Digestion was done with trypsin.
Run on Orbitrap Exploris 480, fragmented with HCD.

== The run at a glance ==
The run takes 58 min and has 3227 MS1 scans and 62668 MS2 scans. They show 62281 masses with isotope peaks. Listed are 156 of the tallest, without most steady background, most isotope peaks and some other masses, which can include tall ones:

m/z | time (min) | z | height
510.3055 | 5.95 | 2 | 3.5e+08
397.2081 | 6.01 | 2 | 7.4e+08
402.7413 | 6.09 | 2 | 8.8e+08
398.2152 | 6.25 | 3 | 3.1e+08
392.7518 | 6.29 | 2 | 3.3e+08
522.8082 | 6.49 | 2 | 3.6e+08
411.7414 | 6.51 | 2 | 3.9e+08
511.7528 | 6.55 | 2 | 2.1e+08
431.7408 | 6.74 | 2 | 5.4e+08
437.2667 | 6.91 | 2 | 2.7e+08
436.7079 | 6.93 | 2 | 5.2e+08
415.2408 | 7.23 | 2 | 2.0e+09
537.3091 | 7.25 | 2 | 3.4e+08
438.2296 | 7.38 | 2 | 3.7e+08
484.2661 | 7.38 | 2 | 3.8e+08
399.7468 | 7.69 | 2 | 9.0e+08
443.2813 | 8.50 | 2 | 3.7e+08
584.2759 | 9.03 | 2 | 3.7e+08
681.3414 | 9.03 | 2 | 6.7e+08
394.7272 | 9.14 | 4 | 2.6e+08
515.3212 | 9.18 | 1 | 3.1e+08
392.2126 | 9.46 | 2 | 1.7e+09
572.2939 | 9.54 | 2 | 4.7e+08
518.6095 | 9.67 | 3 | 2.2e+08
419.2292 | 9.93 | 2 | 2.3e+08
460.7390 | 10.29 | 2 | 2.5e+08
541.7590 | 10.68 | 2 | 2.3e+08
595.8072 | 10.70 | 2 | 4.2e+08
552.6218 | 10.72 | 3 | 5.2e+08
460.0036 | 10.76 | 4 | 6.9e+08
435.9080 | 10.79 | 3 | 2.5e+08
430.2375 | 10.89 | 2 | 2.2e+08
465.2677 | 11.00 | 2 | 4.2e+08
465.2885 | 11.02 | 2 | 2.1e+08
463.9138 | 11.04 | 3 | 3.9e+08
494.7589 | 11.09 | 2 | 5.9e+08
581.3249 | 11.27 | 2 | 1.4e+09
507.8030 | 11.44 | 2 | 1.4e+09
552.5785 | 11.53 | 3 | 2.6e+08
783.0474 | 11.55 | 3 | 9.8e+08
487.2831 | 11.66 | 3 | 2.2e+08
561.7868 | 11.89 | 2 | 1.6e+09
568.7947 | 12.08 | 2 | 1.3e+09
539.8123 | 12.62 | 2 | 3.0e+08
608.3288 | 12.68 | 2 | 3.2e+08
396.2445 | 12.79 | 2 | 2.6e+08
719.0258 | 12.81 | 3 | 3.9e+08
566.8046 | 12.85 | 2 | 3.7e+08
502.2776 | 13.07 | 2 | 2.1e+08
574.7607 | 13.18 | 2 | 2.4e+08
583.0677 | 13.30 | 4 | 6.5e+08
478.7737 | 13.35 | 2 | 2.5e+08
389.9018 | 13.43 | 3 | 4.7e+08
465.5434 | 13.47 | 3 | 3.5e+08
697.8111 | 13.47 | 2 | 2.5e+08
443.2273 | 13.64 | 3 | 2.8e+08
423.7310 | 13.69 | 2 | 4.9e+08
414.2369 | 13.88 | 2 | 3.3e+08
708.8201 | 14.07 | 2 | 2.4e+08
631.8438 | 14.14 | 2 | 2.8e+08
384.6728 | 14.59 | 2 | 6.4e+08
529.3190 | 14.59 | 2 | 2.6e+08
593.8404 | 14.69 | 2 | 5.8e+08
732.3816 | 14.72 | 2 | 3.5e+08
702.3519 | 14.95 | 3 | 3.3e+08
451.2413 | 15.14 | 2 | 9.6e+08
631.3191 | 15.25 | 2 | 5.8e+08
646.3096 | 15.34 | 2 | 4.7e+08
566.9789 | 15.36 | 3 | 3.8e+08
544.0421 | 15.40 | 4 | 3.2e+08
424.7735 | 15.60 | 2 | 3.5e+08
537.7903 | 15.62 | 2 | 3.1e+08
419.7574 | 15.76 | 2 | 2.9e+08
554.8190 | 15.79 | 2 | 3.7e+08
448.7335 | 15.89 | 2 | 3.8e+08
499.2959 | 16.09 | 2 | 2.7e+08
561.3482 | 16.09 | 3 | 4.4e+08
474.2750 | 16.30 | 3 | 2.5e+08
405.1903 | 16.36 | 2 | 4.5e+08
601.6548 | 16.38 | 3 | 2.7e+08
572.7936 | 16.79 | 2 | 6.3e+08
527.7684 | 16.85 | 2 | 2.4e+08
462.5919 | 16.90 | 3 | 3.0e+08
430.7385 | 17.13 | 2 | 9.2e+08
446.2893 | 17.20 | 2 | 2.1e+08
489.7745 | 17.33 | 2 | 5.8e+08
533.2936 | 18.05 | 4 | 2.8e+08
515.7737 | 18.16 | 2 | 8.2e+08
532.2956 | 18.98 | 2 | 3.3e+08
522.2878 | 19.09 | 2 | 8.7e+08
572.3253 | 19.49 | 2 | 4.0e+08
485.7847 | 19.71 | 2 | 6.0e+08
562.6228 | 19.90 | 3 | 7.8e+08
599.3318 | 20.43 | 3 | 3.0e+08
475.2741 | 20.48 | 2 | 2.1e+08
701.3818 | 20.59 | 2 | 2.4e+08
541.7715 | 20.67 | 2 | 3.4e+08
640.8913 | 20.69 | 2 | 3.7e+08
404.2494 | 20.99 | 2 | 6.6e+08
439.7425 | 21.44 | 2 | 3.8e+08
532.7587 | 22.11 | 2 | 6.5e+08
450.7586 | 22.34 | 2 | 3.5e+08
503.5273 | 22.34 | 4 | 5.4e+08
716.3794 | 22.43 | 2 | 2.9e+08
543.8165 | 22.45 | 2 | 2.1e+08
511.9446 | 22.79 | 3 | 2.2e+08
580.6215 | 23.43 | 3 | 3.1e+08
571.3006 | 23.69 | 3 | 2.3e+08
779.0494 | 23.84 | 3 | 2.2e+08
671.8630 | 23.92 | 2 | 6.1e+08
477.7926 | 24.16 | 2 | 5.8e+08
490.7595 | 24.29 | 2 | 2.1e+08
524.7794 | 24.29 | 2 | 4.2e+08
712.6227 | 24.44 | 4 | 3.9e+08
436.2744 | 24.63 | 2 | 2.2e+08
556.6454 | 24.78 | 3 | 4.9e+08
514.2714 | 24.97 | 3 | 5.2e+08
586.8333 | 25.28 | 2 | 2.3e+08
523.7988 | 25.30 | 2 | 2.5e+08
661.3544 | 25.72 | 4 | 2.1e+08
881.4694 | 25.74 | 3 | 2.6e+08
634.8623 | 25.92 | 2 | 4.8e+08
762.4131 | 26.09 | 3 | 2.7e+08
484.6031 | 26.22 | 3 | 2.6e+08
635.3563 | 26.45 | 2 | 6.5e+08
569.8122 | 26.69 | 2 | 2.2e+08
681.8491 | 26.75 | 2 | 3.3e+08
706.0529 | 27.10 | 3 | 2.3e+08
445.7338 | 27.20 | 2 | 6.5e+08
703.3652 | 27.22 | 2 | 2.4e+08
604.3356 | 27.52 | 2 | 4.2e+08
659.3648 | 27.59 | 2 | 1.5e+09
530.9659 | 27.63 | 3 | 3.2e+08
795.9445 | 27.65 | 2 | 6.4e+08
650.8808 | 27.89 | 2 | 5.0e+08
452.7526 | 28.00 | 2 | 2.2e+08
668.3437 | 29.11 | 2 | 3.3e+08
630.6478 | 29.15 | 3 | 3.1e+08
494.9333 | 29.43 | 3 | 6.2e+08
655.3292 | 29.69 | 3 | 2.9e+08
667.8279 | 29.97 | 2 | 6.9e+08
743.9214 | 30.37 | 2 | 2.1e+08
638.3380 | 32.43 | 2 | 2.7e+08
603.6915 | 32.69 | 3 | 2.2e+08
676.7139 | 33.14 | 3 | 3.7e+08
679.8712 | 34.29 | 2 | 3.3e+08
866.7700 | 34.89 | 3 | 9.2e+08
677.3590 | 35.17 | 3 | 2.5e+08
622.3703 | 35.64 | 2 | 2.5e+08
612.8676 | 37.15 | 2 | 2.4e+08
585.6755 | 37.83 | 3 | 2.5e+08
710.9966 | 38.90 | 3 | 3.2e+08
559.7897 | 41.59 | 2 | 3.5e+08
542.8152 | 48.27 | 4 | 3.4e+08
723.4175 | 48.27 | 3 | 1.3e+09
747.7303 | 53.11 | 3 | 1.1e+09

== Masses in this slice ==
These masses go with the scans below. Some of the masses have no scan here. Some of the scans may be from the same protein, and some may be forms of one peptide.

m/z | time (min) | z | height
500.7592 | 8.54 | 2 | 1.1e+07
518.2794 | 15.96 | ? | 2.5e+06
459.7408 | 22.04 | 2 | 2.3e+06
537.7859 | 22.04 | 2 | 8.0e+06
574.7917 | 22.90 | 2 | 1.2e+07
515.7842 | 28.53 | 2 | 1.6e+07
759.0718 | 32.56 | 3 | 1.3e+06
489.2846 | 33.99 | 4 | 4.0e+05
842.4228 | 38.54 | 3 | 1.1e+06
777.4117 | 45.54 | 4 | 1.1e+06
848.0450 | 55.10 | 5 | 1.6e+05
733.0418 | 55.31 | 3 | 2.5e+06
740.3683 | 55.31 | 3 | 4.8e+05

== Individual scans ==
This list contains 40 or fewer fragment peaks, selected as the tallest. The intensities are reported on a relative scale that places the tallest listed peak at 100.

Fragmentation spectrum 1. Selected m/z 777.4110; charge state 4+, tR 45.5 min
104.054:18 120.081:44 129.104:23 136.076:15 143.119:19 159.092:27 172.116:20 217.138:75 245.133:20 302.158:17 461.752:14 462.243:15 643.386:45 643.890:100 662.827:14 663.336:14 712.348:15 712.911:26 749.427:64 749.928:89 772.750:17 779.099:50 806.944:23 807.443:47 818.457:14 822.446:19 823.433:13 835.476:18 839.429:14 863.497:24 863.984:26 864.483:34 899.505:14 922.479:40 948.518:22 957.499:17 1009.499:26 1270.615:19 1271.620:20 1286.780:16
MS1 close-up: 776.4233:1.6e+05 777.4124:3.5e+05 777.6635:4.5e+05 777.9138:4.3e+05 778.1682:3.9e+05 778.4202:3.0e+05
Possible peptides:
1. MIGISHLWQEEAVDPDPELFAKLAAGLR, high
Fragment ions: 104.05 -> M immonium | 120.08 -> F immonium | 159.09 -> W immonium | 217.14 -> a2 | 245.13 -> b2 | 302.16 -> b3 | 643.39 -> y12²⁺ | 662.83 -> b11²⁺ | 749.43 -> y14²⁺ | 749.93 -> y14²⁺ isotope | 806.94 -> y15²⁺ | 823.43 -> y22³⁺

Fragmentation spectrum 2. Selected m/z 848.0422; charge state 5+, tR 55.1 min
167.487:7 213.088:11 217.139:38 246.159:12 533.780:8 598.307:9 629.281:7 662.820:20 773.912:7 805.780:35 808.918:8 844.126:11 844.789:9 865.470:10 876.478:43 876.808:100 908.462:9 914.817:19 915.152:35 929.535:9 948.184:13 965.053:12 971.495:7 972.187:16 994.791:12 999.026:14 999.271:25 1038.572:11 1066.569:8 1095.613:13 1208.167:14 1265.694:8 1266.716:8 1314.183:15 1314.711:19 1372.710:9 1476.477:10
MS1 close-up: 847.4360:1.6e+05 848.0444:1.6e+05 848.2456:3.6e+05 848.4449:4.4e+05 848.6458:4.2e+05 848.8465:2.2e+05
Compared with scan 1, this peptide measures about 1129.56 Da heavier. Shared peaks include scan 1's b11²⁺. Shifted by that mass, divided by the ion's charge: scan 1's y12²⁺ to 1208.17 (y22²⁺ here), y14²⁺ to 1314.18 (y24²⁺ here).
Possible peptides:
1. MIGISHLWQEEAVDPDPELFAKLAAGLRQALVDFNDAR, high
Fragment ions: 213.09 -> DP internal | 217.14 -> a2 | 246.16 -> y2 | 533.78 -> b9²⁺ | 598.31 -> b10²⁺ | 662.82 -> b11²⁺ | 805.78 -> y22³⁺ | 808.92 -> y15²⁺ | 844.13 -> y23³⁺ | 865.47 -> y16²⁺ | 876.48 -> y24³⁺ | 876.81 -> y24³⁺ isotope | 914.82 -> y25³⁺ | 915.15 -> y25³⁺ isotope | 929.54 -> y17²⁺ | 965.05 -> y18²⁺ | 971.50 -> y27³⁺ | 1038.57 -> y19²⁺ | 1066.57 -> b9 | 1208.17 -> y22²⁺ | 1265.69 -> y23²⁺ | 1314.18 -> y24²⁺ | 1372.71 -> b25-H2O²⁺

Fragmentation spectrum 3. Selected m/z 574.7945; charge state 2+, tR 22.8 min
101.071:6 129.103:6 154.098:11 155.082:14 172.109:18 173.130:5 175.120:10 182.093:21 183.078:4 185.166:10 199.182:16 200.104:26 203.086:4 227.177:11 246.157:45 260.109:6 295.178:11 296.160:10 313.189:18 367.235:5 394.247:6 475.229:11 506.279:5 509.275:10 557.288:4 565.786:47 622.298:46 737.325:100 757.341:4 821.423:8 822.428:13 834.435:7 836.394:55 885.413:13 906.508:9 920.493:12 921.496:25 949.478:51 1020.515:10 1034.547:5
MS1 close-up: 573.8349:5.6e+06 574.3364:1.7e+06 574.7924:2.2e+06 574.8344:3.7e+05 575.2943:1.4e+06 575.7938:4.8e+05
Possible peptides:
1. QALVDFNDAR, very high
Fragment ions: 101.07 -> a1 | 172.11 -> a2 | 175.12 -> y1 | 182.09 -> b2-H2O | 183.08 -> b2-NH3 | 200.10 -> b2 | 246.16 -> y2 | 295.18 -> b3-H2O | 296.16 -> b3-NH3 | 313.19 -> b3 | 394.25 -> b4-H2O | 475.23 -> y4 | 509.28 -> b5-H2O | 565.79 -> parent-H2O²⁺ | 622.30 -> y5 | 737.33 -> y6 | 836.39 -> y7 | 885.41 -> b8-H2O | 949.48 -> y8 | 1020.52 -> y9

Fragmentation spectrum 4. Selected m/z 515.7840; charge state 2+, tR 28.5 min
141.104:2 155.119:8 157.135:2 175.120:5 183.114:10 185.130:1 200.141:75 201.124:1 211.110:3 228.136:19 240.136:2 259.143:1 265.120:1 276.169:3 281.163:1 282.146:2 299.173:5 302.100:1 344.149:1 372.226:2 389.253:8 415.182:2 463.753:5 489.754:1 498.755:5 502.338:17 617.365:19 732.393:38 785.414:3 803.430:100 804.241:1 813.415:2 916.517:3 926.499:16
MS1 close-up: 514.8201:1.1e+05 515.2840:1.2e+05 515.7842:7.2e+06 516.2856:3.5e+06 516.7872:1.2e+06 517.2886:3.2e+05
Possible peptides:
1. NLADDLLTR, very high
Fragment ions: 157.14 -> LA-CO internal | 175.12 -> y1 | 185.13 -> LA internal | 200.14 -> a2 | 211.11 -> b2-NH3 | 228.14 -> b2 | 259.14 -> y2-NH3 | 276.17 -> y2 | 281.16 -> b3-H2O | 282.15 -> b3-NH3 | 299.17 -> b3 | 302.10 -> ADD internal | 344.15 -> DDL internal | 372.23 -> y3-NH3 | 389.25 -> y3 | 415.18 -> LADD internal | 502.34 -> y4 | 617.37 -> y5 | 732.39 -> y6 | 785.41 -> y7-H2O | 803.43 -> y7 | 916.52 -> y8

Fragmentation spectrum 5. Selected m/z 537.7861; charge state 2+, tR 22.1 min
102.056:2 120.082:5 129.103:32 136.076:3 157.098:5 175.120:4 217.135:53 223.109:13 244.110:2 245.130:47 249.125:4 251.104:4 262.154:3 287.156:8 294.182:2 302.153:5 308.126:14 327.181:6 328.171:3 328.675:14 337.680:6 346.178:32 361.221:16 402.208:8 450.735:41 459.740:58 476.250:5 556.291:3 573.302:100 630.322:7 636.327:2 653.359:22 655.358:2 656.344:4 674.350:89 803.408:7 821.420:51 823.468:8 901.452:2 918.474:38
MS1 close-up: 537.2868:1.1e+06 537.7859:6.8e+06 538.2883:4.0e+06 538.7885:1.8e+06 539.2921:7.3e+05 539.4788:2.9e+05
Possible peptides:
1. GVPFTPDVSR, very high
Fragment ions: 120.08 -> F immonium | 129.10 -> a2 | 157.10 -> b2 | 175.12 -> y1 | 245.13 -> y2-NH3 | 249.13 -> FT internal | 262.15 -> y2 | 287.16 -> y5²⁺ | 328.68 -> y6-H2O²⁺ | 337.68 -> y6²⁺ | 346.18 -> PFT internal | 361.22 -> y3 | 402.21 -> y7-H2O²⁺ | 450.74 -> y8-H2O²⁺ | 459.74 -> y8²⁺ | 476.25 -> y4 | 573.30 -> y5 | 656.34 -> y6-H2O | 674.35 -> y6 | 803.41 -> y7-H2O | 821.42 -> y7 | 901.45 -> y8-NH3 | 918.47 -> y8

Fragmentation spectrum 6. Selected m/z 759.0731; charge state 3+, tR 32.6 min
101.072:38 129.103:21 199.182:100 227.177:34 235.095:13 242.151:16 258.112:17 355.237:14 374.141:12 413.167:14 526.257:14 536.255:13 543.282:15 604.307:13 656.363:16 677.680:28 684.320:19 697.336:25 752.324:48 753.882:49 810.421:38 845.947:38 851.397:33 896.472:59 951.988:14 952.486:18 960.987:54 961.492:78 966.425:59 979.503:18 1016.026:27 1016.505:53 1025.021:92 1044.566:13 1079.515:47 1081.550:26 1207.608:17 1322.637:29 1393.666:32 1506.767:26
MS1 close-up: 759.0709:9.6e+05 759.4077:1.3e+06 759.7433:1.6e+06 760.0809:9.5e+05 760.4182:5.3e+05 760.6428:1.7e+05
Possible peptides:
1. LLQETAILADKLDVSEEMTR, very high
Fragment ions: 101.07 -> Q immonium | 199.18 -> a2 | 227.18 -> b2 | 242.15 -> LQ internal | 258.11 -> QE internal | 355.24 -> b3 | 536.26 -> y4 | 604.31 -> y10²⁺ | 656.36 -> b6 | 697.34 -> y12²⁺ | 752.32 -> y6 | 753.88 -> y13²⁺ | 810.42 -> y14²⁺ | 845.95 -> y15²⁺ | 851.40 -> y7 | 896.47 -> y16²⁺ | 951.99 -> y17-H2O²⁺ | 952.49 -> y17-NH3²⁺ | 960.99 -> y17²⁺ | 961.49 -> y17²⁺ isotope | 966.43 -> y8 | 1016.03 -> y18-H2O²⁺ | 1016.51 -> y18-NH3²⁺ | 1025.02 -> y18²⁺ | 1079.52 -> y9 | 1081.55 -> y19²⁺ | 1207.61 -> y10 | 1322.64 -> y11 | 1393.67 -> y12 | 1506.77 -> y13

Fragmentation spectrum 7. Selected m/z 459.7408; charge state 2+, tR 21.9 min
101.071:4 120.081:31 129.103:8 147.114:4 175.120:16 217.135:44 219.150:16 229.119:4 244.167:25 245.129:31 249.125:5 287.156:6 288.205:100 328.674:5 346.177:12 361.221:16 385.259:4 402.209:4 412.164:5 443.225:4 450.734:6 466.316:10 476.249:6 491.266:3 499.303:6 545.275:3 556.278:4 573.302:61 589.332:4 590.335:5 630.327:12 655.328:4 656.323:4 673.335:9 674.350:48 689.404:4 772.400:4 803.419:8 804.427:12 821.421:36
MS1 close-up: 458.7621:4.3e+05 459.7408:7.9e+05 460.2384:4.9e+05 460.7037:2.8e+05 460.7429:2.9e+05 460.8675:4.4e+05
Against scan 5, the neutral mass is about 156.09 Da lighter. The two peak together, so the shorter may have broken off the longer in the ion source. Recurring here: that scan's y1, y3, y4, y5, y5²⁺, y6 and y7.
Possible peptides:
1. PFTPDVSR, very high
Fragment ions: 120.08 -> F immonium | 175.12 -> y1 | 217.14 -> a2 | 245.13 -> b2 | 249.13 -> FT internal | 287.16 -> y5²⁺ | 328.67 -> y6-H2O²⁺ | 346.18 -> b3 | 361.22 -> y3 | 402.21 -> y7-H2O²⁺ | 450.73 -> parent-H2O²⁺ | 476.25 -> y4 | 556.28 -> y5-NH3 | 573.30 -> y5 | 674.35 -> y6 | 821.42 -> y7

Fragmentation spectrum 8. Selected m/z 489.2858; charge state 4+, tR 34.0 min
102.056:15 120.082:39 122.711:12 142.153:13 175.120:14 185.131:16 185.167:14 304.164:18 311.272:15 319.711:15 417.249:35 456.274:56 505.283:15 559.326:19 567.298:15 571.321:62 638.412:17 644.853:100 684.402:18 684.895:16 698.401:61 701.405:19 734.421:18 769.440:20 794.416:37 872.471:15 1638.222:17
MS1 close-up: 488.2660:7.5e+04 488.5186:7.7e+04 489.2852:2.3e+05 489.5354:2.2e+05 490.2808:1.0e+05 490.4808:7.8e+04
Possible peptides:
1. WRLPLFLRPSEAALER, very high
Fragment ions: 102.06 -> E immonium | 120.08 -> F immonium | 175.12 -> y1 | 185.13 -> AL internal | 304.16 -> y2 | 417.25 -> y3 | 456.27 -> b3 | 559.33 -> y5 | 571.32 -> y10²⁺ | 644.85 -> y11²⁺ | 698.40 -> b11²⁺ | 701.41 -> y12²⁺ | 769.44 -> b13²⁺

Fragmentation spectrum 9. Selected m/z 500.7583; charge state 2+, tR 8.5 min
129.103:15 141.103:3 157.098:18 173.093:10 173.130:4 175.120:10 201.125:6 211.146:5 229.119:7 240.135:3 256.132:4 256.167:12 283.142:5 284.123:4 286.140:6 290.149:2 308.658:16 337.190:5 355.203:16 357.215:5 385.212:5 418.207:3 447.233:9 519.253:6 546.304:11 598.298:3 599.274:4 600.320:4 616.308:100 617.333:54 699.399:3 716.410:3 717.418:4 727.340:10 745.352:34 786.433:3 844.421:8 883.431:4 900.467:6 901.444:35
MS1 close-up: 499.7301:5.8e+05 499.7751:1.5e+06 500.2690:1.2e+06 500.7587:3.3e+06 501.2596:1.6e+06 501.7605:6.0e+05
Possible peptides:
1. VGVEPTQDR, very high
Fragment ions: 129.10 -> a2 | 157.10 -> b2 | 175.12 -> y1 | 201.13 -> VE-CO internal | 229.12 -> VE internal | 256.17 -> b3 | 286.14 -> GVE internal | 290.15 -> y2 | 308.66 -> y5²⁺ | 357.22 -> a4 | 385.21 -> b4 | 418.21 -> y3 | 519.25 -> y4 | 598.30 -> y5-H2O | 616.31 -> y5 | 727.34 -> y6-H2O | 745.35 -> y6 | 844.42 -> y7 | 883.43 -> y8-H2O | 901.44 -> y8

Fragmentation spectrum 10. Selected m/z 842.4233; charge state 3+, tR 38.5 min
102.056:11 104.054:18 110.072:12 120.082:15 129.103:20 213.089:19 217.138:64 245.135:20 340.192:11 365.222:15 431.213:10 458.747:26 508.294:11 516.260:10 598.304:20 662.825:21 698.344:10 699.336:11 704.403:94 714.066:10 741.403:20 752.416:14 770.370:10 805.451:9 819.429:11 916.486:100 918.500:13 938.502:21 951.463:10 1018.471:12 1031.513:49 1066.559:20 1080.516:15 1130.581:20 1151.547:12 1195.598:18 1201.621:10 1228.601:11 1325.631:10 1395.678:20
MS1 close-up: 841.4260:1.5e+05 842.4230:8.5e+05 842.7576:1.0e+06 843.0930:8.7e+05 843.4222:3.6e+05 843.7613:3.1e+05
Relative to scan 1, the neutral mass is about 581.37 Da lighter. Recurring here: scan 1's b2 and b11²⁺. Moved by the same mass, divided by the ion's charge: scan 1's y14²⁺ to 458.75 (y8²⁺ here), y15²⁺ to 516.26 (y9²⁺ here).
Possible peptides:
1. MIGISHLWQEEAVDPDPELFAK, very high
Fragment ions: 102.06 -> E immonium | 104.05 -> M immonium | 110.07 -> H immonium | 120.08 -> F immonium | 129.10 -> y1-H2O | 213.09 -> DP internal | 217.14 -> a2 | 245.14 -> b2 | 340.19 -> PEL internal | 365.22 -> y3 | 458.75 -> y8²⁺ | 516.26 -> y9²⁺ | 598.30 -> b10²⁺ | 662.83 -> b11²⁺ | 698.34 -> b12²⁺ | 699.34 -> PDPELF internal | 704.40 -> y6 | 752.42 -> b7 | 819.43 -> y7 | 916.49 -> y8 | 938.50 -> b8 | 1031.51 -> y9 | 1066.56 -> b9 | 1130.58 -> y10 | 1195.60 -> b10 | 1201.62 -> y11 | 1395.68 -> b12

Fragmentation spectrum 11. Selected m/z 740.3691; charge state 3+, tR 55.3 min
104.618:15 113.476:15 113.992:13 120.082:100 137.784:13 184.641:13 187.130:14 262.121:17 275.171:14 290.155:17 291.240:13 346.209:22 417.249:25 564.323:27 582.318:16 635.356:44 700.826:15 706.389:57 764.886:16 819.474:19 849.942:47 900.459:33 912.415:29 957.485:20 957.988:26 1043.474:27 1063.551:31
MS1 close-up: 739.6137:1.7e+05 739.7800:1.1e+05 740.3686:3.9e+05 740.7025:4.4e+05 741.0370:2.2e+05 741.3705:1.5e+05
Possible peptides: not identified

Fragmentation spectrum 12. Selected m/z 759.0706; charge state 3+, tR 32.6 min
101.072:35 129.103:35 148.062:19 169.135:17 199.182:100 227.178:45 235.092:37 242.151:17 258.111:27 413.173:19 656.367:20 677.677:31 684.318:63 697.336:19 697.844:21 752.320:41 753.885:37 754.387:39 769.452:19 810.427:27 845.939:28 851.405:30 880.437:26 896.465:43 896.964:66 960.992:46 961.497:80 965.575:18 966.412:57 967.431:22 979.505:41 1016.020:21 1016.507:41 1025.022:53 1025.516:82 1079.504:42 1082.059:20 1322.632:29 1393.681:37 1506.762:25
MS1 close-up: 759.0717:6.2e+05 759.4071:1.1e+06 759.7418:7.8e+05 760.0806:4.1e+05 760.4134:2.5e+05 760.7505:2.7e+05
Same precursor as scan 6 and at about the same time. Recurring here: that scan's y12²⁺, y13, y13²⁺, y14²⁺, y15²⁺, y16²⁺, y17²⁺ and y18²⁺.
Possible peptides:
1. LLQETAILADKLDVSEEMTR, very high
Fragment ions: 101.07 -> Q immonium | 199.18 -> a2 | 227.18 -> b2 | 242.15 -> LQ internal | 258.11 -> QE internal | 656.37 -> b6 | 697.34 -> y12²⁺ | 752.32 -> y6 | 753.89 -> y13²⁺ | 754.39 -> y13²⁺ isotope | 769.45 -> b7 | 810.43 -> y14²⁺ | 845.94 -> y15²⁺ | 851.41 -> y7 | 896.47 -> y16²⁺ | 896.96 -> y16²⁺ isotope | 960.99 -> y17²⁺ | 961.50 -> y17²⁺ isotope | 966.41 -> y8 | 1016.02 -> y18-H2O²⁺ | 1016.51 -> y18-NH3²⁺ | 1025.02 -> y18²⁺ | 1025.52 -> y18²⁺ isotope | 1079.50 -> y9 | 1322.63 -> y11 | 1393.68 -> y12 | 1506.76 -> y13

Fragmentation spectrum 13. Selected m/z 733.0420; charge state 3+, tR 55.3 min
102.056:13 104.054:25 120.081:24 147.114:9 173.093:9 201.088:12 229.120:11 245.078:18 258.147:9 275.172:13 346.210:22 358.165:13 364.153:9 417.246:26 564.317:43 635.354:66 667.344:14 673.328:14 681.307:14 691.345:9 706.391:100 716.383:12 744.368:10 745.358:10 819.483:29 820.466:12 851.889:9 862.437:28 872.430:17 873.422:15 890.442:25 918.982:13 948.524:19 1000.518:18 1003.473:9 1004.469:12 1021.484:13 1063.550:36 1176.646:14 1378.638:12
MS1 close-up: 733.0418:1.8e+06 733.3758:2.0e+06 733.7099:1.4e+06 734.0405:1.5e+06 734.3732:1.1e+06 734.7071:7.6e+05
Possible peptides:
1. ASFNTGLAGAMLDELAAFAAQK, very high
Fragment ions: 102.06 -> E immonium | 104.05 -> M immonium | 120.08 -> F immonium | 147.11 -> y1 | 229.12 -> LD internal | 245.08 -> DE internal | 258.15 -> y2-NH3 | 275.17 -> y2 | 346.21 -> y3 | 358.17 -> LDE internal | 417.25 -> y4 | 564.32 -> y5 | 635.35 -> y6 | 673.33 -> b7-H2O | 691.35 -> b7 | 706.39 -> y7 | 744.37 -> b8-H2O | 745.36 -> b8-NH3 | 819.48 -> y8 | 872.43 -> b10-H2O | 873.42 -> b10-NH3 | 890.44 -> b10 | 948.52 -> y9 | 1003.47 -> b11-H2O | 1021.48 -> b11 | 1063.55 -> y10 | 1378.64 -> b14

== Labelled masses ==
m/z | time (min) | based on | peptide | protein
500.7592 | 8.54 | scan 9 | VGVEPTQDR | YicC family protein (A0A4P6HIS1)
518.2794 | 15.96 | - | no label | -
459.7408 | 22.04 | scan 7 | PFTPDVSR | YicC family protein (A0A4P6HIS1)
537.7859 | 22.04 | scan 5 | GVPFTPDVSR | YicC family protein (A0A4P6HIS1)
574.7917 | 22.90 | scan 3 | QALVDFNDAR | YicC family protein (A0A4P6HIS1)
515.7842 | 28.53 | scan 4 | NLADDLLTR | YicC family protein (A0A4P6HIS1)
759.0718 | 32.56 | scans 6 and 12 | LLQETAILADKLDVSEEMTR | YicC family protein (A0A4P6HIS1)
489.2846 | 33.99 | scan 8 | WRLPLFLRPSEAALER | YicC family protein (A0A4P6HIS1)
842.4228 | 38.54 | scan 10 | MIGISHLWQEEAVDPDPELFAK | YicC family protein (A0A4P6HIS1)
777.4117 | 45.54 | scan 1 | MIGISHLWQEEAVDPDPELFAKLAAGLR | YicC family protein (A0A4P6HIS1)
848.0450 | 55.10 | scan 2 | MIGISHLWQEEAVDPDPELFAKLAAGLRQALVDFNDAR | YicC family protein (A0A4P6HIS1)
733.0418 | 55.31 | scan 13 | ASFNTGLAGAMLDELAAFAAQK | YicC family protein (A0A4P6HIS1)
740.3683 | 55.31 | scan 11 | no label | -

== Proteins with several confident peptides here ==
- Scans 1, 2, 3, 4, 5, 6, 7, 8, 9, 10, 12 and 13: 11 peptides of YicC family protein (C3Y92_05495, A0A4P6HIS1, Solidesulfovibrio carbinolicus). These scans cover residues 36-51, 78-147, 153-161 and 198-226 of its 293 residues.